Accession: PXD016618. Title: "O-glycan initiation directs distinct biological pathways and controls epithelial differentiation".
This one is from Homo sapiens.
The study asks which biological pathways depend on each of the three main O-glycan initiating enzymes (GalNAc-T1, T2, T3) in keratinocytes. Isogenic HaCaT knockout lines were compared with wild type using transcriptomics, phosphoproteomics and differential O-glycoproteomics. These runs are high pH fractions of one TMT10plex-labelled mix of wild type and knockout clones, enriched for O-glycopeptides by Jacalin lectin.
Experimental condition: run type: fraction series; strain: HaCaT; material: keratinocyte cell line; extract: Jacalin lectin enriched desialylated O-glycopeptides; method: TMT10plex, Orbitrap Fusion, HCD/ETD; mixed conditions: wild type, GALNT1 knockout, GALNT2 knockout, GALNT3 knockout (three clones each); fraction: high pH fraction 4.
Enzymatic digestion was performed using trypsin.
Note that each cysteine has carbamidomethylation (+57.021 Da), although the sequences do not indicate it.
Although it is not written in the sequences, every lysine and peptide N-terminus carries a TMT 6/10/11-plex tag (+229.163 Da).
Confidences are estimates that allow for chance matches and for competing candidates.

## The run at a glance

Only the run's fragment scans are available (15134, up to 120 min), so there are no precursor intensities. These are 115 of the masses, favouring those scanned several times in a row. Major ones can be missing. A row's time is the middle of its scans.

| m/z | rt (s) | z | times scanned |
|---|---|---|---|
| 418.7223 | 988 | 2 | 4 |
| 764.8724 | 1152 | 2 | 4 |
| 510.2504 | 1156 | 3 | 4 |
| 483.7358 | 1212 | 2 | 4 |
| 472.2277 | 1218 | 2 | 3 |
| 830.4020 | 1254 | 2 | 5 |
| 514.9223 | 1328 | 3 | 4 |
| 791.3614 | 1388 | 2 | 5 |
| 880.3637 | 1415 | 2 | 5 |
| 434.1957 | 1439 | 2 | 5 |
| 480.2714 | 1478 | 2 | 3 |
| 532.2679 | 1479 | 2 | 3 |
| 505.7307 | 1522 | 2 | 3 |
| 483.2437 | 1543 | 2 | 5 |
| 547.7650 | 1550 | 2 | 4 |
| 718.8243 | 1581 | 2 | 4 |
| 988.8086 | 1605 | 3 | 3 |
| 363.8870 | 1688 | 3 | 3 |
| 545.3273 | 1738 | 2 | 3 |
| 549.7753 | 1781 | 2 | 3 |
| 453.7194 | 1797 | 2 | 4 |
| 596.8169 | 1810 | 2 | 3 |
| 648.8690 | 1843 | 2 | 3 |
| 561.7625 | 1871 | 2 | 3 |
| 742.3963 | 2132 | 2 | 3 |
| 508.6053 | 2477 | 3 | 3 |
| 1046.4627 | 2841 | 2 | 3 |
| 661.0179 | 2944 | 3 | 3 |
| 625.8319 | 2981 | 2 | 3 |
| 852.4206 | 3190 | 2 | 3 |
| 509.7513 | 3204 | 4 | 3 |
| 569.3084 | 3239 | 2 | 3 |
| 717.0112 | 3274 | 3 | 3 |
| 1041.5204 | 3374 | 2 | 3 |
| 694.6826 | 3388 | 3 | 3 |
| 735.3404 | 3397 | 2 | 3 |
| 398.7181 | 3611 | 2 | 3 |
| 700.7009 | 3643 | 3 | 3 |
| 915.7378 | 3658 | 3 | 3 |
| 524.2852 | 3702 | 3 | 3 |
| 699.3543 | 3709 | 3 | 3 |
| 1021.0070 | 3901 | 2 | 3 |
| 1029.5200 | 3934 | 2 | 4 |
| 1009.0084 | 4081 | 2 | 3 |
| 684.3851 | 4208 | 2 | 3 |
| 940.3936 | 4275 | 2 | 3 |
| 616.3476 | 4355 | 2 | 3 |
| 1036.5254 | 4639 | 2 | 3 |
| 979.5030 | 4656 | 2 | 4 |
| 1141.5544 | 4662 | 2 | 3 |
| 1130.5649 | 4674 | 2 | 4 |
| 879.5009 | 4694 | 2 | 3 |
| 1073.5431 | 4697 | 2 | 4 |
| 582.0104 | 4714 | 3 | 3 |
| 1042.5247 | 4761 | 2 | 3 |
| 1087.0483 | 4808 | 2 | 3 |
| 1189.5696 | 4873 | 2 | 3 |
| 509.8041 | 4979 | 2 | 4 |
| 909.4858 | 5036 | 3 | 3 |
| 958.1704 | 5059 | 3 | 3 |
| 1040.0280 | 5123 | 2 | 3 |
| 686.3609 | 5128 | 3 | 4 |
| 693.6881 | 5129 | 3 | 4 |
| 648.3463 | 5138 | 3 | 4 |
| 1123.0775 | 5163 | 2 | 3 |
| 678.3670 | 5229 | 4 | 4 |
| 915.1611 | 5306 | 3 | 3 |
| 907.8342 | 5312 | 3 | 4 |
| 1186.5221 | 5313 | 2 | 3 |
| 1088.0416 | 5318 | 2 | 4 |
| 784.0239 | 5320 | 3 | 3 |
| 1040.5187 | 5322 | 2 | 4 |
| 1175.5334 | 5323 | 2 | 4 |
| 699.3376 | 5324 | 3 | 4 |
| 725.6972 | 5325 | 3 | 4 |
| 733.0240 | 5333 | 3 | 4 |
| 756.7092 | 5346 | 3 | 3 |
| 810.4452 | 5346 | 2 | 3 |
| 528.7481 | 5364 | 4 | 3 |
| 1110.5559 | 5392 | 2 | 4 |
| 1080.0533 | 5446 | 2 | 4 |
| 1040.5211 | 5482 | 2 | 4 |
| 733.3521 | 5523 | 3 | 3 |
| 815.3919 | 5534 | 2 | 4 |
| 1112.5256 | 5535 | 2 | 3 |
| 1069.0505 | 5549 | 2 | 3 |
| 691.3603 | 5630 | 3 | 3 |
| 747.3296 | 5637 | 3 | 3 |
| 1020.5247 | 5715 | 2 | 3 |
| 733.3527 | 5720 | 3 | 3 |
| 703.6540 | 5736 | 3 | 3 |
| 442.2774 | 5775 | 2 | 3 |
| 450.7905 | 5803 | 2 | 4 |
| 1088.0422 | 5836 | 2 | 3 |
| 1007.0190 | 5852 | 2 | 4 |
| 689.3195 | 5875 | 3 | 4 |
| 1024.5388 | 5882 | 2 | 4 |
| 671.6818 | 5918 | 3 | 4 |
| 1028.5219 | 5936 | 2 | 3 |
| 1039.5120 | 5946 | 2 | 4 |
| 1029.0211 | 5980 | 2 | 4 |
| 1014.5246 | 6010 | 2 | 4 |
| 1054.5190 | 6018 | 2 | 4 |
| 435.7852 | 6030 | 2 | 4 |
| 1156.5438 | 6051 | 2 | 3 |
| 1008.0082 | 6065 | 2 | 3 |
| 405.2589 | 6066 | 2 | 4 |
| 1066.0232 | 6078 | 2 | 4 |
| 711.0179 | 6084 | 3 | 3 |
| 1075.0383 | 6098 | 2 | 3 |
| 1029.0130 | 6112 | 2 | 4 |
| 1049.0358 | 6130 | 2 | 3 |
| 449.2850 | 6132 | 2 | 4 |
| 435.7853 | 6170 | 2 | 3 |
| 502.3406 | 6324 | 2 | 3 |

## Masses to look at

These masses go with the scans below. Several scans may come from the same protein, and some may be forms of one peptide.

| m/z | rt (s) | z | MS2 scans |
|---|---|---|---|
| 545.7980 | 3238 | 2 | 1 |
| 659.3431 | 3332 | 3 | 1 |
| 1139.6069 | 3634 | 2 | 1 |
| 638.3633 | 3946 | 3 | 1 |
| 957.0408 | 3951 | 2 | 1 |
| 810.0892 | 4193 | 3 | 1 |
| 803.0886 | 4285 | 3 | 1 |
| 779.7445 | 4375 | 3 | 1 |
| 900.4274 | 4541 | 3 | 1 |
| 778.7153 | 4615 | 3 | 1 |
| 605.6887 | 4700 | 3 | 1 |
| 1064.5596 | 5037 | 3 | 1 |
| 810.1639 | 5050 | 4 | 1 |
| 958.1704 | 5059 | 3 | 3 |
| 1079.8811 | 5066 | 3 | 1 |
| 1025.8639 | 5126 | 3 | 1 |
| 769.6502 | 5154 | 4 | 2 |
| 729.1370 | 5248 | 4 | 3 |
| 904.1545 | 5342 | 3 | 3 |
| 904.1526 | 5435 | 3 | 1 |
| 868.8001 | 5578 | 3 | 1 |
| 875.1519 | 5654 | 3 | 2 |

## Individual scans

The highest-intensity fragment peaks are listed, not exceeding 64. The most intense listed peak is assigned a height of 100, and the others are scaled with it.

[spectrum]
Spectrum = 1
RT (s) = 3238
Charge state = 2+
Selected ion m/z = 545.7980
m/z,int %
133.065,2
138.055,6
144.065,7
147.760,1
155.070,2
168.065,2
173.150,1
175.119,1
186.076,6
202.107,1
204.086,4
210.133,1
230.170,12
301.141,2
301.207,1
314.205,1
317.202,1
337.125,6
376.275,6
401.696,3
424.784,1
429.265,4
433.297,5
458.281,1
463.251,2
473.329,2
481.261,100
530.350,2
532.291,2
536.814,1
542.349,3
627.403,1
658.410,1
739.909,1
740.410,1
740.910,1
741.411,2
Peak identities:
175.119: y1
230.170: cleaved tag
301.207: b1
Best match: AAVDLCGR [90%]
From: Trafficking protein particle complex subunit 12 (TRAPPC12, Q8WVT3)

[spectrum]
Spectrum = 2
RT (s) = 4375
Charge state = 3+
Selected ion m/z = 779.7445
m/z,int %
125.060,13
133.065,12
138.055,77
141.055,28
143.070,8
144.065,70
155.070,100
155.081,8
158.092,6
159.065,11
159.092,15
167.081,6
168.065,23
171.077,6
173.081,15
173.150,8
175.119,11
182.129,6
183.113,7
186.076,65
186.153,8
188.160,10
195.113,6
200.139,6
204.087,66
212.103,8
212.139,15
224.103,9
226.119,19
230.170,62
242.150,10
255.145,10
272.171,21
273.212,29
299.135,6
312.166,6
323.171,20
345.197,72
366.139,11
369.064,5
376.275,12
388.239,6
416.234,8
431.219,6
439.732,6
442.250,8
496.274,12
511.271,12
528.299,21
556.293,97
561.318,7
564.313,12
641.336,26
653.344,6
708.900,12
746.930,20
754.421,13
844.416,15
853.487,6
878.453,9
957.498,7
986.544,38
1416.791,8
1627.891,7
Peak identities:
138.055: oxonium HexNAc fragment
144.065: oxonium HexNAc fragment
155.081: internal-GP
158.092: y1-NH3
168.065: oxonium HexNAc-2H2O
175.119: y1
186.076: oxonium HexNAc-H2O
195.113: internal-PP
204.087: oxonium HexNAc
212.103: internal-PN
226.119: internal-PQ
230.170: cleaved tag
242.150: internal-QL
255.145: y2-NH3
272.171: y2
312.166: y3-NH3
323.171: internal-PPQ
345.197: b1
366.139: oxonium HexHexNAc
442.250: b2
528.299: a3
556.293: b3
564.313: internal-PPQLQ
641.336: y7
653.344: b4
708.900: y14²⁺
754.421: y8
853.487: y9
878.453: b6
986.544: Y0²⁺
1416.791: y14
1627.891: y16
Best match: DPNPPQLQVLPS(+365.13)GAGPR [90%]
From: Galactose-3-O-sulfotransferase 4 (GAL3ST4, Q96RP7)

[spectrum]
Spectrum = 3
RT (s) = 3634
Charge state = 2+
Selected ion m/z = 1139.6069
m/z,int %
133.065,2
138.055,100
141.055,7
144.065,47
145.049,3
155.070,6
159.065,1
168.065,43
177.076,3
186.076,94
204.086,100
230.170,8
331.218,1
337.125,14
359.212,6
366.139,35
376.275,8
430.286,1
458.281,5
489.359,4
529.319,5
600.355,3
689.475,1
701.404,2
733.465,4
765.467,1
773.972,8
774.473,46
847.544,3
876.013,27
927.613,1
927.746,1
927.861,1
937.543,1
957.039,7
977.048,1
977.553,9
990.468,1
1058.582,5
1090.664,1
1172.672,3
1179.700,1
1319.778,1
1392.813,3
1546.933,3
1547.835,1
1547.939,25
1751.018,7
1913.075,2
Peak identities:
138.055: oxonium HexNAc fragment
144.065: oxonium HexNAc fragment
168.065: oxonium HexNAc-2H2O
186.076: oxonium HexNAc-H2O
204.086: oxonium HexNAc
230.170: cleaved tag
331.218: a1
359.212: b1
366.139: oxonium HexHexNAc
376.275: y1
430.286: a2
458.281: b2
489.359: y2
529.319: b3
600.355: b4
689.475: y4
701.404: b5
774.473: Y0²⁺
847.544: y6
876.013: Y1²⁺
1090.664: y9
1172.672: b10
1547.939: Y0
1751.018: Y1
Best match: EVAATGTSILK and O-linked sugar of composition HexNAc2Hex2 (+730.264 Da), position not fixed by the fragments [90%]
From: Solute carrier family 38 member 10 (SLC38A10, Q9HBR0)

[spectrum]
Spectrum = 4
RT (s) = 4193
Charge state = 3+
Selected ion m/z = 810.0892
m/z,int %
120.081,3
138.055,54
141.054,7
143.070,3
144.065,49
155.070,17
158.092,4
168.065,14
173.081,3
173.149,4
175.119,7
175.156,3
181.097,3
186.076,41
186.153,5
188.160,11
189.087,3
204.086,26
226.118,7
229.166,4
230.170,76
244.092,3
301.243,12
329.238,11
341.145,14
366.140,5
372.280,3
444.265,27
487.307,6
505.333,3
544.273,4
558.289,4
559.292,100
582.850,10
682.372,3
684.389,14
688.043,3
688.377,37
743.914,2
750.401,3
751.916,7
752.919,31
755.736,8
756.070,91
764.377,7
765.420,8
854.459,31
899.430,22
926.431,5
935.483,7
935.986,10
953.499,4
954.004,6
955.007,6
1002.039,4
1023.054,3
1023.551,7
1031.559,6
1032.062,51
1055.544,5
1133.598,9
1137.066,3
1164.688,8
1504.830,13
Peak identities:
120.081: immonium F
138.055: oxonium HexNAc fragment
144.065: oxonium HexNAc fragment
158.092: y1-NH3
168.065: oxonium HexNAc-2H2O
175.119: y1
186.076: oxonium HexNAc-H2O
189.087: internal-TS
204.086: oxonium HexNAc
226.118: internal-PQ
230.170: cleaved tag
244.092: internal-QD
301.243: a1
329.238: b1
341.145: internal-DPQ
366.140: oxonium HexHexNAc
444.265: b2
505.333: internal-FK
544.273: y5-NH3
559.292: b3
582.850: y8²⁺
688.377: Y0³⁺
743.914: y11-H2O²⁺
751.916: b9²⁺
752.919: y11²⁺
756.070: Y1³⁺
899.430: b6
1032.062: Y0²⁺
1133.598: Y1²⁺
1164.688: y8
1504.830: y11
Best match: VDDPQDVFKPTTSR + O-linked sugar of composition HexNAc1Hex1 (+365.132 Da) (site open) [90%]
From: SUN domain-containing protein 1 (SUN1, O94901)

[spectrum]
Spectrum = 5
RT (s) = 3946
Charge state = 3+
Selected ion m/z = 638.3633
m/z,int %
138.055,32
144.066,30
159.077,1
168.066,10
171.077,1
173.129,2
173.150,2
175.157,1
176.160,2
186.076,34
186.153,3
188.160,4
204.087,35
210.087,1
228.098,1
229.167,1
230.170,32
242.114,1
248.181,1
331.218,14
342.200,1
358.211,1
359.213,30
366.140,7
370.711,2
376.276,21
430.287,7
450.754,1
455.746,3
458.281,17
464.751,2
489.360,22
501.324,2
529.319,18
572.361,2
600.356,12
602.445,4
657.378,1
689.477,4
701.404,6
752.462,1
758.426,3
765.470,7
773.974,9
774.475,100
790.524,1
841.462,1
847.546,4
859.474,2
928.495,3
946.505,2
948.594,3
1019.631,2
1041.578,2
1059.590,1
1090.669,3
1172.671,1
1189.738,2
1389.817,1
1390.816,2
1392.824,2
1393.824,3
Peak identities:
138.055: oxonium HexNAc fragment
144.066: oxonium HexNAc fragment
159.077: internal-TG
168.066: oxonium HexNAc-2H2O
186.076: oxonium HexNAc-H2O
204.087: oxonium HexNAc
230.170: cleaved tag
331.218: a1
359.213: b1
366.140: oxonium HexHexNAc
376.276: y1
430.287: a2
458.281: b2
489.360: y2
501.324: a3
529.319: b3
572.361: a4
600.356: b4
602.445: y3
689.477: y4
701.404: b5
758.426: b6
774.475: Y0²⁺
790.524: y5
841.462: b7-H2O
847.546: y6
859.474: b7
928.495: b8-H2O
946.505: b8
948.594: y7
1019.631: y8
1041.578: b9-H2O
1059.590: b9
1090.669: y9
1172.671: b10
1189.738: y10
Best match: EVAATGTSILK + O-linked sugar of composition HexNAc1Hex1 (+365.132 Da) (site open) [90%]
From: Solute carrier family 38 member 10 (SLC38A10, Q9HBR0)

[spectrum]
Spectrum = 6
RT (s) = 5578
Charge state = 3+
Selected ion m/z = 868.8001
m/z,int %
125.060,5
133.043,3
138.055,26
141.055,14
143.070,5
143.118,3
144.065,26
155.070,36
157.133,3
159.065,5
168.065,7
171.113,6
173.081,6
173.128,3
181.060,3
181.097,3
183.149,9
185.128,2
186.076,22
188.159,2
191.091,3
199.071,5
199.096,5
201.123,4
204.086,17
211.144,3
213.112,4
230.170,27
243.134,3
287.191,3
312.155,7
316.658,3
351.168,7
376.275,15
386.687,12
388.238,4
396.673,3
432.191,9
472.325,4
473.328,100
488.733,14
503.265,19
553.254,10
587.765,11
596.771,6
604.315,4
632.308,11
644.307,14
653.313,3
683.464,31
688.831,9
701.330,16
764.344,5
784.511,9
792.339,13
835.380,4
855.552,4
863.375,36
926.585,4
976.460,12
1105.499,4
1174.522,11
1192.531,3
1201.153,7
Peak identities:
133.043: immonium C(cam)
138.055: oxonium HexNAc fragment
143.118: internal-AV-CO
144.065: oxonium HexNAc fragment
157.133: internal-AI-CO
168.065: oxonium HexNAc-2H2O
171.113: internal-AV
173.128: internal-SI-CO
183.149: internal-PI-CO
185.128: internal-AI
186.076: oxonium HexNAc-H2O
201.123: internal-SI
204.086: oxonium HexNAc
211.144: internal-PI
230.170: cleaved tag
243.134: internal-IE
287.191: b1
376.275: y1
388.238: b2
473.328: y2
503.265: b3
604.315: a4
632.308: b4
683.464: y4
764.344: a5
784.511: y5
792.339: b5
835.380: a6
855.552: y6
863.375: b6
926.585: y7
976.460: b7
1105.499: b8
1174.522: b9-H2O
1192.531: b9
1201.153: Y0²⁺
Best match: GTDECAIESIAVAATPIPK, carrying O-linked sugar of composition HexNAc1 (+203.079 Da) at an undetermined site [90%]
From: Dipeptidyl peptidase 1 (CTSC, P53634)

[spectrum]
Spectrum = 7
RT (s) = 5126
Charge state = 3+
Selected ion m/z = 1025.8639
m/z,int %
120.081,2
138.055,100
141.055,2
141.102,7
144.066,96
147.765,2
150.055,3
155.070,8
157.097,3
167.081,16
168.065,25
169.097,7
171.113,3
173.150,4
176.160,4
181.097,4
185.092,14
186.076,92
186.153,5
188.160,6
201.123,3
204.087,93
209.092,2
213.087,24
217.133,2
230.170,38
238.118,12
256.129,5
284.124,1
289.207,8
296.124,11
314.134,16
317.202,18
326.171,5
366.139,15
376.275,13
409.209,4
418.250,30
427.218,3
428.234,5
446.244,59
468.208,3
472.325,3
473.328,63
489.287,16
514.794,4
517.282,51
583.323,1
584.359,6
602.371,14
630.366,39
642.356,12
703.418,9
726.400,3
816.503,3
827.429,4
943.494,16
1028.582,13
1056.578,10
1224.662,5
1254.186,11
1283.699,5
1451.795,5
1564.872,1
Peak identities:
138.055: oxonium HexNAc fragment
141.102: internal-PA-CO
144.066: oxonium HexNAc fragment
157.097: internal-PS-CO
167.081: internal-PS-H2O
168.065: oxonium HexNAc-2H2O
169.097: internal-PA
185.092: internal-PS
186.076: oxonium HexNAc-H2O
204.087: oxonium HexNAc
213.087: internal-PD
230.170: cleaved tag
238.118: internal-APS-H2O
256.129: internal-APS
284.124: internal-APD
289.207: a1
296.124: internal-PTD-H2O
314.134: internal-PTD
317.202: b1
326.171: internal-DLP
366.139: oxonium HexHexNAc
376.275: y1
418.250: a2
427.218: internal-LPTD
428.234: b2-H2O
446.244: b2
468.208: internal-PSAPD
473.328: y2
489.287: a3
514.794: y7²⁺
517.282: b3
584.359: y3-H2O
602.371: y3
630.366: b4
642.356: y10²⁺
703.418: y4
726.400: y12²⁺
816.503: y5
943.494: b7
1028.582: y7
1056.578: b8
1224.662: b10
1254.186: Y0²⁺
1283.699: y10
1451.795: y12
1564.872: y13
Best match: SEALPTDLPAPSAPDLTEPK + O-linked sugar of composition HexNAc2Hex1 (+568.212 Da) (site open) [90%]
From: Glucosidase 2 subunit beta (PRKCSH, P14314)

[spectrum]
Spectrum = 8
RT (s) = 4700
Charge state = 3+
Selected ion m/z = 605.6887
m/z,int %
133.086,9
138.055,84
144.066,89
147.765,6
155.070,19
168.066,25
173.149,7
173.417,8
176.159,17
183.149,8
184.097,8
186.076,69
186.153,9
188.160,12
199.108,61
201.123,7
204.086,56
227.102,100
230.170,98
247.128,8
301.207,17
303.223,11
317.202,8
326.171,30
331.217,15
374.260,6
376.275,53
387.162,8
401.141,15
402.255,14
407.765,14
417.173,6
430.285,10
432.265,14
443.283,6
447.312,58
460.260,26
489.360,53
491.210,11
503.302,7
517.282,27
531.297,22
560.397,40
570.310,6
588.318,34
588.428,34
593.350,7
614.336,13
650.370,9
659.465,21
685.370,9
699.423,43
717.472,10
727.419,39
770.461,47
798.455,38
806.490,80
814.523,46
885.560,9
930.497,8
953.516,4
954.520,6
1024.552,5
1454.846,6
Peak identities:
138.055: oxonium HexNAc fragment
144.066: oxonium HexNAc fragment
168.066: oxonium HexNAc-2H2O
186.076: oxonium HexNAc-H2O
204.086: oxonium HexNAc
230.170: cleaved tag
317.202: b1
376.275: y1
443.283: y6²⁺
489.360: y2
614.336: b4
659.465: y4
699.423: a5
727.419: b5
806.490: Y0²⁺
885.560: y6
953.516: b7
Best match: S(+203.08)APELPEGILK [90%]
From: Pleckstrin homology domain-containing family G member 6 (PLEKHG6, Q3KR16)

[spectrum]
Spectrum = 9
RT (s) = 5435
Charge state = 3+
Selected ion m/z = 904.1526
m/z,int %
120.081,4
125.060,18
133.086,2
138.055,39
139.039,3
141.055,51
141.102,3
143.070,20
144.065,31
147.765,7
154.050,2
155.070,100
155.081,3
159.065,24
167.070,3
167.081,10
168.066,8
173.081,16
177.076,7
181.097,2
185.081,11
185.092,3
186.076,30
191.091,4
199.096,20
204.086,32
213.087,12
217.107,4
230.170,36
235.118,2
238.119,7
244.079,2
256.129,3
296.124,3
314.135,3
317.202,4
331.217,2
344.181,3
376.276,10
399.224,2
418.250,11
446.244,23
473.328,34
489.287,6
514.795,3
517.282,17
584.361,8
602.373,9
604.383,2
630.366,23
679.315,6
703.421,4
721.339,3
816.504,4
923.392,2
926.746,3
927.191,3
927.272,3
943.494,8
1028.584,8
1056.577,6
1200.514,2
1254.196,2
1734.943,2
Peak identities:
138.055: oxonium HexNAc fragment
144.065: oxonium HexNAc fragment
167.081: internal-PS-H2O
168.066: oxonium HexNAc-2H2O
185.092: internal-PS
186.076: oxonium HexNAc-H2O
204.086: oxonium HexNAc
213.087: internal-PD
230.170: cleaved tag
238.119: internal-APS-H2O
256.129: internal-APS
296.124: internal-PTD-H2O
314.135: internal-PTD
317.202: b1
344.181: internal-LTE
376.276: y1
418.250: a2
446.244: b2
473.328: y2
489.287: a3
514.795: y7²⁺
517.282: b3
584.361: y3-H2O
602.373: y3
630.366: b4
703.421: y4
816.504: y5
943.494: b7
1028.584: y7
1056.577: b8
1254.196: Y0²⁺
Best match: SEALPTDLPAPSAPDLTEPK plus O-linked sugar of composition HexNAc1 (+203.079 Da), site not determined [90%]
From: Glucosidase 2 subunit beta (PRKCSH, P14314)

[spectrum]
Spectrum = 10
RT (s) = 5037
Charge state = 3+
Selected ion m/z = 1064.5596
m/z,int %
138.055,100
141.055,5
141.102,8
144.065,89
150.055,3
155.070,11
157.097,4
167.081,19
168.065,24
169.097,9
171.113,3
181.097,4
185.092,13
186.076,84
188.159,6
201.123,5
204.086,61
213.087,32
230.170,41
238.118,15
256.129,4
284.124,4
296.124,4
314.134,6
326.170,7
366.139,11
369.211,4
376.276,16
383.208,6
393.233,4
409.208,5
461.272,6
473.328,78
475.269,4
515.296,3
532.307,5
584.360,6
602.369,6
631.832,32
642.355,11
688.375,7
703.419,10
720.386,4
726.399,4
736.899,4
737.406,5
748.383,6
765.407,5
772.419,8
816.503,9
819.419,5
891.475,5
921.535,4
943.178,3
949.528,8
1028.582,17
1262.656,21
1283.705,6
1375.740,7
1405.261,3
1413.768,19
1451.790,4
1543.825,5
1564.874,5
Peak identities:
138.055: oxonium HexNAc fragment
141.102: internal-PA-CO
144.065: oxonium HexNAc fragment
157.097: internal-PS-CO
167.081: internal-PS-H2O
168.065: oxonium HexNAc-2H2O
169.097: internal-PA
185.092: internal-PS
186.076: oxonium HexNAc-H2O
204.086: oxonium HexNAc
213.087: internal-PD
230.170: cleaved tag
238.118: internal-APS-H2O
256.129: internal-APS
284.124: internal-APD
296.124: internal-PTD-H2O
314.134: internal-PTD
326.170: internal-DLP
366.139: oxonium HexHexNAc
376.276: y1
383.208: b4²⁺
393.233: b1
473.328: y2
475.269: b6²⁺
532.307: b2-NH3
584.360: y3-H2O
602.369: y3
631.832: b9²⁺
642.355: y10²⁺
688.375: b10²⁺
703.419: y4
726.399: y12²⁺
736.899: b11²⁺
737.406: b11²⁺ isotope
748.383: b4-NH3
765.407: b4
772.419: b12²⁺
816.503: y5
819.419: b5-NH3
921.535: a6
949.528: b6
1028.582: y7
1262.656: b9
1283.705: y10
1375.740: b10
1413.768: Y0²⁺
1451.790: y12
1543.825: b12
1564.874: y13
Best match: YRSEALPTDLPAPSAPDLTEPK with O-linked sugar of composition HexNAc1Hex1 (+365.132 Da); the site is not settled [90%]
From: Glucosidase 2 subunit beta (PRKCSH, P14314)

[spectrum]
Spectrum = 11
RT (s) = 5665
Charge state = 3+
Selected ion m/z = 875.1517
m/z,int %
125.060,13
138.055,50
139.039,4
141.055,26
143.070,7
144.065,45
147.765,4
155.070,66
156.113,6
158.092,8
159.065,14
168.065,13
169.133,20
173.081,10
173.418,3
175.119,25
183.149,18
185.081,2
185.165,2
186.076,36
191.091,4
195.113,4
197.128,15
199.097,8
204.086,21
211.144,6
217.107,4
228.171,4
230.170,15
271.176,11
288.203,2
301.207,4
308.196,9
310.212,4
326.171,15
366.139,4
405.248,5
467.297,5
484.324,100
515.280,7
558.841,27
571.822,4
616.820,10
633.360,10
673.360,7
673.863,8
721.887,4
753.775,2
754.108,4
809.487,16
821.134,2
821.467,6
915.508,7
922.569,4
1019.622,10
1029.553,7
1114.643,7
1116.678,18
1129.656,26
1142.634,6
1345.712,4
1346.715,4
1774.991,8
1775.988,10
Peak identities:
138.055: oxonium HexNAc fragment
144.065: oxonium HexNAc fragment
158.092: y1-NH3
168.065: oxonium HexNAc-2H2O
169.133: internal-PV-CO
175.119: y1
183.149: internal-LP-CO
186.076: oxonium HexNAc-H2O
195.113: internal-PP
197.128: internal-PV
204.086: oxonium HexNAc
211.144: internal-LP
230.170: cleaved tag
271.176: y2-NH3
288.203: y2
301.207: b1
308.196: internal-LPP
310.212: internal-PVL
326.171: internal-PLD
366.139: oxonium HexHexNAc
405.248: y7²⁺
467.297: y4-NH3
484.324: y4
515.280: b7²⁺
558.841: y10²⁺
571.822: b8²⁺
633.360: internal-PPLPLD
809.487: y7
821.134: Y1³⁺
915.508: b6
922.569: y8
1019.622: y9
1029.553: b7
1114.643: a8
1116.678: y10
1129.656: Y0²⁺
1142.634: b8
1774.991: b14
1775.988: b14 isotope
Best match: ARET(+365.13)VENLPPLPLDPVLR [90%]
From: Solute carrier family 38 member 10 (SLC38A10, Q9HBR0)

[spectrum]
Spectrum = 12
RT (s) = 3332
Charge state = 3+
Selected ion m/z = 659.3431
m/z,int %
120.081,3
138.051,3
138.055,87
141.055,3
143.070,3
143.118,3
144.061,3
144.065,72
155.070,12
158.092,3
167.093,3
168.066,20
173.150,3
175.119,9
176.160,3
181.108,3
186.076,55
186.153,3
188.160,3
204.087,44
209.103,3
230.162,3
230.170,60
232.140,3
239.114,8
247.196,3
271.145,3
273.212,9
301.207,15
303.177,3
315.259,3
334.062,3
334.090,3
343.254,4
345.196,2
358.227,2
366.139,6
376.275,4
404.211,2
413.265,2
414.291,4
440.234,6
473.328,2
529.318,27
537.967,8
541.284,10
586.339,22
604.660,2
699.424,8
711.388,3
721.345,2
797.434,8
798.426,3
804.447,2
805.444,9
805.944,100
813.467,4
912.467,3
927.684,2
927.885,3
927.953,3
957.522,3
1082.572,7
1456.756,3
Peak identities:
138.055: oxonium HexNAc fragment
144.065: oxonium HexNAc fragment
158.092: y1-NH3
168.066: oxonium HexNAc-2H2O
175.119: y1
181.108: internal-HA-CO
186.076: oxonium HexNAc-H2O
204.087: oxonium HexNAc
209.103: internal-HA
230.170: cleaved tag
232.140: y2
239.114: internal-TH
271.145: y5²⁺
273.212: a1
301.207: b1
303.177: y3
366.139: oxonium HexHexNAc
414.291: b2
440.234: y4
529.318: b3
541.284: y5
586.339: b4
699.424: b5
711.388: y7
798.426: y8
805.944: Y0²⁺
813.467: b6
912.467: y9
957.522: b8
1082.572: y11
Best match: ALDGINSGITHAGR plus O-linked sugar of composition HexNAc1Hex1 (+365.132 Da), site not determined [90%]
From: Suprabasin (SBSN, Q6UWP8)

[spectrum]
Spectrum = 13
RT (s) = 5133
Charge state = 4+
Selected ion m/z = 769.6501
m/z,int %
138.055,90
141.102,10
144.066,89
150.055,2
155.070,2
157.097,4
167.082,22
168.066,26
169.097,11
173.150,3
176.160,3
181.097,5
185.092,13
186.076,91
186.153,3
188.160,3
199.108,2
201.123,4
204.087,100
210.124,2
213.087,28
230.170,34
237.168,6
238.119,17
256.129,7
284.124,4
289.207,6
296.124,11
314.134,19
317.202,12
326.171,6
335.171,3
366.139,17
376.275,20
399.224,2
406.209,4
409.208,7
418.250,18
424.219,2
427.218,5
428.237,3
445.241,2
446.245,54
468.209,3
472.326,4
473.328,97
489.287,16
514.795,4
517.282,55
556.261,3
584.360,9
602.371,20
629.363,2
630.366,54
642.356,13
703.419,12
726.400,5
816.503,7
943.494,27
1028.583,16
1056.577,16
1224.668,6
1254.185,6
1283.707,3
Peak identities:
138.055: oxonium HexNAc fragment
141.102: internal-PA-CO
144.066: oxonium HexNAc fragment
157.097: internal-PS-CO
167.082: internal-PS-H2O
168.066: oxonium HexNAc-2H2O
169.097: internal-PA
181.097: internal-PT-H2O
185.092: internal-PS
186.076: oxonium HexNAc-H2O
199.108: internal-PT
204.087: oxonium HexNAc
213.087: internal-PD
230.170: cleaved tag
237.168: y2²⁺
238.119: internal-APS-H2O
256.129: internal-APS
284.124: internal-APD
289.207: a1
296.124: internal-PTD-H2O
314.134: internal-PTD
317.202: b1
326.171: internal-DLP
366.139: oxonium HexHexNAc
376.275: y1
418.250: a2
424.219: internal-PAPSA
427.218: internal-LPTD
428.237: b2-H2O
446.245: b2
468.209: internal-PSAPD
473.328: y2
489.287: a3
514.795: y7²⁺
517.282: b3
556.261: internal-PDLTE
584.360: y3-H2O
602.371: y3
630.366: b4
642.356: y10²⁺
703.419: y4
726.400: y12²⁺
816.503: y5
943.494: b7
1028.583: y7
1056.577: b8
1224.668: b10
1254.185: Y0²⁺
1283.707: y10
Best match: SEALPTDLPAPSAPDLTEPK plus O-linked sugar of composition HexNAc2Hex1 (+568.212 Da), site not determined [90%]
From: Glucosidase 2 subunit beta (PRKCSH, P14314)

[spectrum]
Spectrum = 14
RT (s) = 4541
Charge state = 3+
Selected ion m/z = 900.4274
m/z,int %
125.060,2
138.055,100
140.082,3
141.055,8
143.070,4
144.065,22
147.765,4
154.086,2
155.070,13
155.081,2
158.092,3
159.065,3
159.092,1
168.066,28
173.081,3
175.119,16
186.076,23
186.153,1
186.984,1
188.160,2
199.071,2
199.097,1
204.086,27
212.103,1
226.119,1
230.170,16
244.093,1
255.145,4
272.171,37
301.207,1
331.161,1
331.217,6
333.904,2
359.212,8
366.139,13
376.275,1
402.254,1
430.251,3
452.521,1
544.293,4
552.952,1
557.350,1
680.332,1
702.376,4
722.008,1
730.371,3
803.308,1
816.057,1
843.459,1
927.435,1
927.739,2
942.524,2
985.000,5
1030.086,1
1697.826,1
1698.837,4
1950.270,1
Peak identities:
138.055: oxonium HexNAc fragment
144.065: oxonium HexNAc fragment
155.081: internal-GP
158.092: y1-NH3
159.092: immonium W
168.066: oxonium HexNAc-2H2O
175.119: y1
186.076: oxonium HexNAc-H2O
204.086: oxonium HexNAc
212.103: internal-GPG
226.119: internal-AGP
230.170: cleaved tag
255.145: y2-NH3
272.171: y2
331.217: a1
359.212: b1
366.139: oxonium HexHexNAc
402.254: a2
430.251: b2
544.293: b3
702.376: a4
730.371: b4
843.459: b5
942.524: b6
985.000: Y0²⁺
1697.826: b15
Best match: EANWLVAGPGAET(+730.26)GDPR [90%]
From: Solute carrier family 38 member 10 (SLC38A10, Q9HBR0)

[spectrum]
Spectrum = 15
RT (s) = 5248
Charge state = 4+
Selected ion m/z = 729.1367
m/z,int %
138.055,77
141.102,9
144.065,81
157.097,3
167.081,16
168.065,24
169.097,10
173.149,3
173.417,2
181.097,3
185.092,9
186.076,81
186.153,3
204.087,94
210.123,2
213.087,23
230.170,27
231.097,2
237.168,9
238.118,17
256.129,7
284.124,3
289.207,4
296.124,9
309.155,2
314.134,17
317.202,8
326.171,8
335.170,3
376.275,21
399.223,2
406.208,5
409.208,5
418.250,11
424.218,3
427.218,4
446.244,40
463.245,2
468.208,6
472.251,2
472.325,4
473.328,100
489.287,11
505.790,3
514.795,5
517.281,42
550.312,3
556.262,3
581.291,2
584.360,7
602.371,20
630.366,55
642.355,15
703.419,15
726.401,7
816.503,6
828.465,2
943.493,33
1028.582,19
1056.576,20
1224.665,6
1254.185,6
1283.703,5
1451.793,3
Peak identities:
138.055: oxonium HexNAc fragment
141.102: internal-PA-CO
144.065: oxonium HexNAc fragment
157.097: internal-PS-CO
167.081: internal-PS-H2O
168.065: oxonium HexNAc-2H2O
169.097: internal-PA
185.092: internal-PS
186.076: oxonium HexNAc-H2O
204.087: oxonium HexNAc
213.087: internal-PD
230.170: cleaved tag
231.097: internal-TE
237.168: y2²⁺
238.118: internal-APS-H2O
256.129: internal-APS
284.124: internal-APD
289.207: a1
296.124: internal-PTD-H2O
314.134: internal-PTD
317.202: b1
326.171: internal-DLP
376.275: y1
418.250: a2
424.218: internal-PAPSA
427.218: internal-LPTD
446.244: b2
468.208: internal-PSAPD
473.328: y2
489.287: a3
505.790: y7-H2O²⁺
514.795: y7²⁺
517.281: b3
550.312: y8²⁺
556.262: internal-PDLTE
581.291: internal-PSAPDL
584.360: y3-H2O
602.371: y3
630.366: b4
642.355: y10²⁺
703.419: y4
726.401: y12²⁺
816.503: y5
828.465: b6
943.493: b7
1028.582: y7
1056.576: b8
1224.665: b10
1254.185: Y0²⁺
1283.703: y10
1451.793: y12
Best match: SEALPTDLPAPSAPDLTEPK, carrying O-linked sugar of composition HexNAc2 (+406.159 Da) at an undetermined site [90%]
From: Glucosidase 2 subunit beta (PRKCSH, P14314)

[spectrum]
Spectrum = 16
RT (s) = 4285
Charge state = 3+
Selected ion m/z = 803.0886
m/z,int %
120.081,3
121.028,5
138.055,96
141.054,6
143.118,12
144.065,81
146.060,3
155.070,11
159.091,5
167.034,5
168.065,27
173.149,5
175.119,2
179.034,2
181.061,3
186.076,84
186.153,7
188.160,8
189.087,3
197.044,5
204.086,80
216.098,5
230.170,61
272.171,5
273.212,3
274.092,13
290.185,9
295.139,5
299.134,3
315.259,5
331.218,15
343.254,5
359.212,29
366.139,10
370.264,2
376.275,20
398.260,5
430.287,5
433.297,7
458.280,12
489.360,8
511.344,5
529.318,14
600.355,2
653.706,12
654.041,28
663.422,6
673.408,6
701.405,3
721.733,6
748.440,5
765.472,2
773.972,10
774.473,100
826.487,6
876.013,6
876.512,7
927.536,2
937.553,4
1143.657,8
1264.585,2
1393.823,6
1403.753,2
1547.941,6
Peak identities:
138.055: oxonium HexNAc fragment
144.065: oxonium HexNAc fragment
168.065: oxonium HexNAc-2H2O
186.076: oxonium HexNAc-H2O
189.087: internal-TS
204.086: oxonium HexNAc
230.170: cleaved tag
274.092: oxonium NeuAc-H2O
331.218: a1
359.212: b1
366.139: oxonium HexHexNAc
376.275: y1
430.287: a2
458.280: b2
489.360: y2
529.318: b3
600.355: b4
673.408: a5
701.405: b5
774.473: Y0²⁺
876.013: Y1²⁺
876.512: Y1²⁺ isotope
1547.941: Y0
Best match: EVAATGTSILK, carrying O-linked sugar of composition HexNAc2Hex1NeuAc1 (+859.307 Da) at an undetermined site [90%]
From: Solute carrier family 38 member 10 (SLC38A10, Q9HBR0)

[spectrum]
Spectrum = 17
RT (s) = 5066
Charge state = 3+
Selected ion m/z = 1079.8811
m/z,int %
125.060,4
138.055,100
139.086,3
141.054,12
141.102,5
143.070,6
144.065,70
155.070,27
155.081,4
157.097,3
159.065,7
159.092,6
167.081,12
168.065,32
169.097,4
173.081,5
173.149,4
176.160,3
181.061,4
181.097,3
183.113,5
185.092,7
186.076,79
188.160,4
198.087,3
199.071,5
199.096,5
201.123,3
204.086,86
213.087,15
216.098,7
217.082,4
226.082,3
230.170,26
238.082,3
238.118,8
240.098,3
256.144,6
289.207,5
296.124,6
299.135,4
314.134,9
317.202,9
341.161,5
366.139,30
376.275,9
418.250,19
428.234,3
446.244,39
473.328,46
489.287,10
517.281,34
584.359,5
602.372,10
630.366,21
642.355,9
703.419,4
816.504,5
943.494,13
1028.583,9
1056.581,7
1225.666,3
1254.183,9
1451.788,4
Peak identities:
138.055: oxonium HexNAc fragment
141.102: internal-PA-CO
144.065: oxonium HexNAc fragment
157.097: internal-PS-CO
167.081: internal-PS-H2O
168.065: oxonium HexNAc-2H2O
169.097: internal-PA
185.092: internal-PS
186.076: oxonium HexNAc-H2O
199.071: internal-TD-H2O
204.086: oxonium HexNAc
213.087: internal-PD
217.082: internal-TD
230.170: cleaved tag
289.207: a1
296.124: internal-PTD-H2O
314.134: internal-PTD
317.202: b1
366.139: oxonium HexHexNAc
376.275: y1
418.250: a2
428.234: b2-H2O
446.244: b2
473.328: y2
489.287: a3
517.281: b3
584.359: y3-H2O
602.372: y3
630.366: b4
642.355: y10²⁺
703.419: y4
816.504: y5
943.494: b7
1028.583: y7
1056.581: b8
1254.183: Y0²⁺
1451.788: y12
Best match: SEALPTDLPAPSAPDLTEPK + O-linked sugar of composition HexNAc2Hex2 (+730.264 Da) (site open) [90%]
From: Glucosidase 2 subunit beta (PRKCSH, P14314)

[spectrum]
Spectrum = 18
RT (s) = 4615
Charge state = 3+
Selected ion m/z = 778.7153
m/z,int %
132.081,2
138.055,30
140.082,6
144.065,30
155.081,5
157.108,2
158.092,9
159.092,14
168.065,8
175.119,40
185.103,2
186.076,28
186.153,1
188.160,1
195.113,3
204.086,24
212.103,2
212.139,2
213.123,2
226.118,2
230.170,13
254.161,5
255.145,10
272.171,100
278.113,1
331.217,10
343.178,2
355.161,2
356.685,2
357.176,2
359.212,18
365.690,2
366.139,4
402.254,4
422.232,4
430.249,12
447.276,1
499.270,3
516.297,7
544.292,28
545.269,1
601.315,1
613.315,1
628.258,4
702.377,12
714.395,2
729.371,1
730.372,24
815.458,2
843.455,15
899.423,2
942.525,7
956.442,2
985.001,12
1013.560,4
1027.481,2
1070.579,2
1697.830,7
Peak identities:
138.055: oxonium HexNAc fragment
144.065: oxonium HexNAc fragment
155.081: internal-GP
157.108: y1-H2O
158.092: y1-NH3
159.092: immonium W
168.065: oxonium HexNAc-2H2O
175.119: y1
186.076: oxonium HexNAc-H2O
204.086: oxonium HexNAc
212.103: internal-GPG
226.118: internal-AGP
230.170: cleaved tag
254.161: y2-H2O
255.145: y2-NH3
272.171: y2
331.217: a1
355.161: internal-PGAE
359.212: b1
366.139: oxonium HexHexNAc
402.254: a2
430.249: b2
516.297: a3
544.292: b3
545.269: y5
702.377: a4
730.372: b4
815.458: a5
843.455: b5
899.423: y9
942.525: b6
956.442: y10
985.001: Y0²⁺
1013.560: b7
1027.481: y11
1070.579: b8
1697.830: b15
Best match: EANWLVAGPGAET(+365.13)GDPR [90%]
From: Solute carrier family 38 member 10 (SLC38A10, Q9HBR0)

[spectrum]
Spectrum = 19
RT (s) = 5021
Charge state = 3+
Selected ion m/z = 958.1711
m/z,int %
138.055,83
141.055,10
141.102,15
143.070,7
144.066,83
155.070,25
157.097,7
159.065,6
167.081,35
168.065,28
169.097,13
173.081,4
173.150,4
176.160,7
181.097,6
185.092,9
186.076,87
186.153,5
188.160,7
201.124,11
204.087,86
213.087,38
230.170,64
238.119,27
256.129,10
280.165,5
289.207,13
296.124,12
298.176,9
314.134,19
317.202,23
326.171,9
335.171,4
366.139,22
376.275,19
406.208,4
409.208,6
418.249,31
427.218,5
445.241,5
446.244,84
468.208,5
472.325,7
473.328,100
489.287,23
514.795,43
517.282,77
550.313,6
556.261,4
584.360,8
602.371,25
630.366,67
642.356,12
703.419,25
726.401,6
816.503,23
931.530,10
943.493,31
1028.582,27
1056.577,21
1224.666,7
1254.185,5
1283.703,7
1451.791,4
Peak identities:
138.055: oxonium HexNAc fragment
141.102: internal-PA-CO
144.066: oxonium HexNAc fragment
157.097: internal-PS-CO
167.081: internal-PS-H2O
168.065: oxonium HexNAc-2H2O
169.097: internal-PA
185.092: internal-PS
186.076: oxonium HexNAc-H2O
204.087: oxonium HexNAc
213.087: internal-PD
230.170: cleaved tag
238.119: internal-APS-H2O
256.129: internal-APS
289.207: a1
296.124: internal-PTD-H2O
314.134: internal-PTD
317.202: b1
326.171: internal-DLP
366.139: oxonium HexHexNAc
376.275: y1
418.249: a2
427.218: internal-LPTD
446.244: b2
468.208: internal-PSAPD
473.328: y2
489.287: a3
514.795: y7²⁺
517.282: b3
550.313: y8²⁺
556.261: internal-PDLTE
584.360: y3-H2O
602.371: y3
630.366: b4
642.356: y10²⁺
703.419: y4
726.401: y12²⁺
816.503: y5
931.530: y6
943.493: b7
1028.582: y7
1056.577: b8
1224.666: b10
1254.185: Y0²⁺
1283.703: y10
1451.791: y12
Best match: SEALPTDLPAPSAPDLTEPK and O-linked sugar of composition HexNAc1Hex1 (+365.132 Da), position not fixed by the fragments [90%]
From: Glucosidase 2 subunit beta (PRKCSH, P14314)

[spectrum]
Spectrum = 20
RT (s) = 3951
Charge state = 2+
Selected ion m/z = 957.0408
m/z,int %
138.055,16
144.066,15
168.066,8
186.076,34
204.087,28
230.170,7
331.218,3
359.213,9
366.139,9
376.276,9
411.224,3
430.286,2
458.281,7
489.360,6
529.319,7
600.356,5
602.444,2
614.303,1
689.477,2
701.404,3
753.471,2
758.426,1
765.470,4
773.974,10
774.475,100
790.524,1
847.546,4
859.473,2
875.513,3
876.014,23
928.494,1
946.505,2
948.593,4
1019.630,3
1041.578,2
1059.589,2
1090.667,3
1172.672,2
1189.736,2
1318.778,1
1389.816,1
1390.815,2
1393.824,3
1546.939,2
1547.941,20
Peak identities:
138.055: oxonium HexNAc fragment
144.066: oxonium HexNAc fragment
168.066: oxonium HexNAc-2H2O
186.076: oxonium HexNAc-H2O
204.087: oxonium HexNAc
230.170: cleaved tag
331.218: a1
359.213: b1
366.139: oxonium HexHexNAc
376.276: y1
430.286: a2
458.281: b2
489.360: y2
529.319: b3
600.356: b4
602.444: y3
689.477: y4
701.404: b5
758.426: b6
774.475: Y0²⁺
790.524: y5
847.546: y6
859.473: b7
876.014: Y1²⁺
928.494: b8-H2O
946.505: b8
948.593: y7
1019.630: y8
1041.578: b9-H2O
1059.589: b9
1090.667: y9
1172.672: b10
1189.736: y10
1547.941: Y0
Best match: EVAATGTSILK plus O-linked sugar of composition HexNAc1Hex1 (+365.132 Da), site not determined [90%]
From: Solute carrier family 38 member 10 (SLC38A10, Q9HBR0)

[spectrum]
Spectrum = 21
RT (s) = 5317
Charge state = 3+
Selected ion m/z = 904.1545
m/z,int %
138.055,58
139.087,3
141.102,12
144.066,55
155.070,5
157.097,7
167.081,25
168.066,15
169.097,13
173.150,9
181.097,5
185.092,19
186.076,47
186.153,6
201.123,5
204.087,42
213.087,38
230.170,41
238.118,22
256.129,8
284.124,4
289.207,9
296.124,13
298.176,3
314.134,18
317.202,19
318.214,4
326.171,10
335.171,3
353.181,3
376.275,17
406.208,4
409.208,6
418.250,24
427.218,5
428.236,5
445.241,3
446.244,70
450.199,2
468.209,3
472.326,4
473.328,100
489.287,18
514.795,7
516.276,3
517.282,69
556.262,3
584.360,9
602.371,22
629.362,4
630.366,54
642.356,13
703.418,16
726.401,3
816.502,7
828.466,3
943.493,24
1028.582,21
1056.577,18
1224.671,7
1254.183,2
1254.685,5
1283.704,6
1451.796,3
Peak identities:
138.055: oxonium HexNAc fragment
141.102: internal-PA-CO
144.066: oxonium HexNAc fragment
157.097: internal-PS-CO
167.081: internal-PS-H2O
168.066: oxonium HexNAc-2H2O
169.097: internal-PA
185.092: internal-PS
186.076: oxonium HexNAc-H2O
204.087: oxonium HexNAc
213.087: internal-PD
230.170: cleaved tag
238.118: internal-APS-H2O
256.129: internal-APS
284.124: internal-APD
289.207: a1
296.124: internal-PTD-H2O
314.134: internal-PTD
317.202: b1
326.171: internal-DLP
353.181: internal-PAPS
376.275: y1
418.250: a2
427.218: internal-LPTD
428.236: b2-H2O
446.244: b2
468.209: internal-PSAPD
473.328: y2
489.287: a3
514.795: y7²⁺
517.282: b3
556.262: internal-PDLTE
584.360: y3-H2O
602.371: y3
630.366: b4
642.356: y10²⁺
703.418: y4
726.401: y12²⁺
816.502: y5
828.466: b6
943.493: b7
1028.582: y7
1056.577: b8
1224.671: b10
1254.183: Y0²⁺
1254.685: Y0²⁺ isotope
1283.704: y10
1451.796: y12
Best match: SEALPTDLPAPSAPDLTEPK with O-linked sugar of composition HexNAc1 (+203.079 Da); the site is not settled [90%]
From: Glucosidase 2 subunit beta (PRKCSH, P14314)

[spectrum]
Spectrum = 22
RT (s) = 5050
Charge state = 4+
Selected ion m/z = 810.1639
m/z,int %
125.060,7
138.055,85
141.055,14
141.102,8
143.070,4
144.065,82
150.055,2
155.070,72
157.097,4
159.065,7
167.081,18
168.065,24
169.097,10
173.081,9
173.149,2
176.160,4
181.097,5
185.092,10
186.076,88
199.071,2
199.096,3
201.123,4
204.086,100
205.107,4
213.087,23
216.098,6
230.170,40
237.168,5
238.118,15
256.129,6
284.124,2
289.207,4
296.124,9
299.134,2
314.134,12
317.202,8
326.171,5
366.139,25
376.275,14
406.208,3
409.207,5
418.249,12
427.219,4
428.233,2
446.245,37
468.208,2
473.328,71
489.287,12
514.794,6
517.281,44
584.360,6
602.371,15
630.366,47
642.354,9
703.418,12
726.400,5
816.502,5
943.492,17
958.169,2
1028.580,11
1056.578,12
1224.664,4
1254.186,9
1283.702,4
Peak identities:
138.055: oxonium HexNAc fragment
141.102: internal-PA-CO
144.065: oxonium HexNAc fragment
157.097: internal-PS-CO
167.081: internal-PS-H2O
168.065: oxonium HexNAc-2H2O
169.097: internal-PA
185.092: internal-PS
186.076: oxonium HexNAc-H2O
204.086: oxonium HexNAc
213.087: internal-PD
230.170: cleaved tag
237.168: y2²⁺
238.118: internal-APS-H2O
256.129: internal-APS
284.124: internal-APD
289.207: a1
296.124: internal-PTD-H2O
314.134: internal-PTD
317.202: b1
326.171: internal-DLP
366.139: oxonium HexHexNAc
376.275: y1
418.249: a2
427.219: internal-LPTD
428.233: b2-H2O
446.245: b2
468.208: internal-PSAPD
473.328: y2
489.287: a3
514.794: y7²⁺
517.281: b3
584.360: y3-H2O
602.371: y3
630.366: b4
642.354: y10²⁺
703.418: y4
726.400: y12²⁺
816.502: y5
943.492: b7
1028.580: y7
1056.578: b8
1224.664: b10
1254.186: Y0²⁺
1283.702: y10
Best match: SEALPTDLPAPSAPDLTEPK, carrying O-linked sugar of composition HexNAc2Hex2 (+730.264 Da) at an undetermined site [90%]
From: Glucosidase 2 subunit beta (PRKCSH, P14314)

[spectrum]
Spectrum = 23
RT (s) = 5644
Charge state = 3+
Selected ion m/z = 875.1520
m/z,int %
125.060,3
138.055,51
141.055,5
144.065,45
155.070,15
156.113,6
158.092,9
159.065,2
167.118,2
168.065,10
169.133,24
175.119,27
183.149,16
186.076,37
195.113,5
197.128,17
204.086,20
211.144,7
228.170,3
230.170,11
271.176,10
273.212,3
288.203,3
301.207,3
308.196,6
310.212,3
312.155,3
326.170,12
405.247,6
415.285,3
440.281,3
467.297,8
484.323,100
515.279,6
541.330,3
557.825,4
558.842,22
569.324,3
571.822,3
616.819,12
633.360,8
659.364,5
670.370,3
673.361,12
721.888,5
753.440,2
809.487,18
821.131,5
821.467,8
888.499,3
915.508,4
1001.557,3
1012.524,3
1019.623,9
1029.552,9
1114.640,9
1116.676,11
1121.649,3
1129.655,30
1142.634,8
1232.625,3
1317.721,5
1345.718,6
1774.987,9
Peak identities:
138.055: oxonium HexNAc fragment
144.065: oxonium HexNAc fragment
158.092: y1-NH3
167.118: internal-PP-CO
168.065: oxonium HexNAc-2H2O
169.133: internal-PV-CO
175.119: y1
183.149: internal-LP-CO
186.076: oxonium HexNAc-H2O
195.113: internal-PP
197.128: internal-PV
204.086: oxonium HexNAc
211.144: internal-LP
230.170: cleaved tag
271.176: y2-NH3
273.212: a1
288.203: y2
301.207: b1
308.196: internal-LPP
310.212: internal-PVL
312.155: internal-DPV
326.170: internal-PLD
405.247: y7²⁺
440.281: b2-NH3
467.297: y4-NH3
484.323: y4
515.279: b7²⁺
558.842: y10²⁺
569.324: b3-NH3
571.822: b8²⁺
633.360: internal-PPLPLD
670.370: b4-NH3
753.440: Y0³⁺
809.487: y7
821.131: Y1³⁺
821.467: Y1³⁺ isotope
915.508: b6
1001.557: a7
1012.524: b7-NH3
1019.623: y9
1029.552: b7
1114.640: a8
1116.676: y10
1129.655: Y0²⁺
1142.634: b8
1774.987: b14
Best match: ARET(+365.13)VENLPPLPLDPVLR [90%]
From: Solute carrier family 38 member 10 (SLC38A10, Q9HBR0)

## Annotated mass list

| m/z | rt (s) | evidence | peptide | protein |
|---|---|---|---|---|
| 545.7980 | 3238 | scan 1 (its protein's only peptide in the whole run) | AAVDLCGR | TRAPPC12 (rests on one peptide) |
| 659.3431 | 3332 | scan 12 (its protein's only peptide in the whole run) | ALDGINSGITHAGR and O-linked sugar of composition HexNAc1Hex1 (+365.132 Da), position not fixed by the fragments | SBSN (rests on one peptide) |
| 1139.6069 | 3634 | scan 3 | EVAATGTSILK with O-linked sugar of composition HexNAc2Hex2 (+730.264 Da); the site is not settled | SLC38A10 |
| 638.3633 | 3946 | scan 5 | EVAATGTSILK with O-linked sugar of composition HexNAc1Hex1 (+365.132 Da); the site is not settled | SLC38A10 |
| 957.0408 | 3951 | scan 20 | EVAATGTSILK + O-linked sugar of composition HexNAc1Hex1 (+365.132 Da) (site open) | SLC38A10 |
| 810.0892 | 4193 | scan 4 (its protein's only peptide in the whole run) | VDDPQDVFKPTTSR and O-linked sugar of composition HexNAc1Hex1 (+365.132 Da), position not fixed by the fragments | SUN1 (rests on one peptide) |
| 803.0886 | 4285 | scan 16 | EVAATGTSILK with O-linked sugar of composition HexNAc2Hex1NeuAc1 (+859.307 Da) (unlocalised) | SLC38A10 |
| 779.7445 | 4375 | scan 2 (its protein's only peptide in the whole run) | DPNPPQLQVLPS(+365.13)GAGPR | GAL3ST4 (rests on one peptide) |
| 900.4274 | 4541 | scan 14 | EANWLVAGPGAET(+730.26)GDPR | SLC38A10 |
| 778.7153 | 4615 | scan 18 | EANWLVAGPGAET(+365.13)GDPR | SLC38A10 |
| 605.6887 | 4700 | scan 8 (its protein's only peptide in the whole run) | S(+203.08)APELPEGILK | PLEKHG6 (rests on one peptide) |
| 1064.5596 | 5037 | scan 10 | YRSEALPTDLPAPSAPDLTEPK and O-linked sugar of composition HexNAc1Hex1 (+365.132 Da), position not fixed by the fragments | PRKCSH |
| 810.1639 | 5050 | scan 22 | SEALPTDLPAPSAPDLTEPK with O-linked sugar of composition HexNAc2Hex2 (+730.264 Da) (unlocalised) | PRKCSH |
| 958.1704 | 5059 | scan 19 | SEALPTDLPAPSAPDLTEPK, carrying O-linked sugar of composition HexNAc1Hex1 (+365.132 Da) at an undetermined site | PRKCSH |
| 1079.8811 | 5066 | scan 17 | SEALPTDLPAPSAPDLTEPK and O-linked sugar of composition HexNAc2Hex2 (+730.264 Da), position not fixed by the fragments | PRKCSH |
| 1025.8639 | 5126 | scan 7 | SEALPTDLPAPSAPDLTEPK plus O-linked sugar of composition HexNAc2Hex1 (+568.212 Da), site not determined | PRKCSH |
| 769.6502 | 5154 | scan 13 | SEALPTDLPAPSAPDLTEPK with O-linked sugar of composition HexNAc2Hex1 (+568.212 Da) (unlocalised) | PRKCSH |
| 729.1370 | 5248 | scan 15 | SEALPTDLPAPSAPDLTEPK with O-linked sugar of composition HexNAc2 (+406.159 Da); the site is not settled | PRKCSH |
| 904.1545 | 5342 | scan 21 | SEALPTDLPAPSAPDLTEPK with O-linked sugar of composition HexNAc1 (+203.079 Da); the site is not settled | PRKCSH |
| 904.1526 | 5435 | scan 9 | SEALPTDLPAPSAPDLTEPK, carrying O-linked sugar of composition HexNAc1 (+203.079 Da) at an undetermined site | PRKCSH |
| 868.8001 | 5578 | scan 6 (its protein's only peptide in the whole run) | GTDECAIESIAVAATPIPK and O-linked sugar of composition HexNAc1 (+203.079 Da), position not fixed by the fragments | CTSC (rests on one peptide) |
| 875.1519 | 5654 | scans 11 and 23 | ARET(+365.13)VENLPPLPLDPVLR | SLC38A10 |

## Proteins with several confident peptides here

- Scans 3, 5, 11, 14, 16, 18, 20 and 23: 3 peptides of Solute carrier family 38 member 10 (SLC38A10, Q9HBR0). These scans cover residues 769-786 and 898-925 of its 1119 residues.
- Scans 7, 9, 10, 13, 15, 17, 19, 21 and 22: 2 peptides of Glucosidase 2 subunit beta (PRKCSH, P14314). These scans cover residues 280-301 of its 528 residues.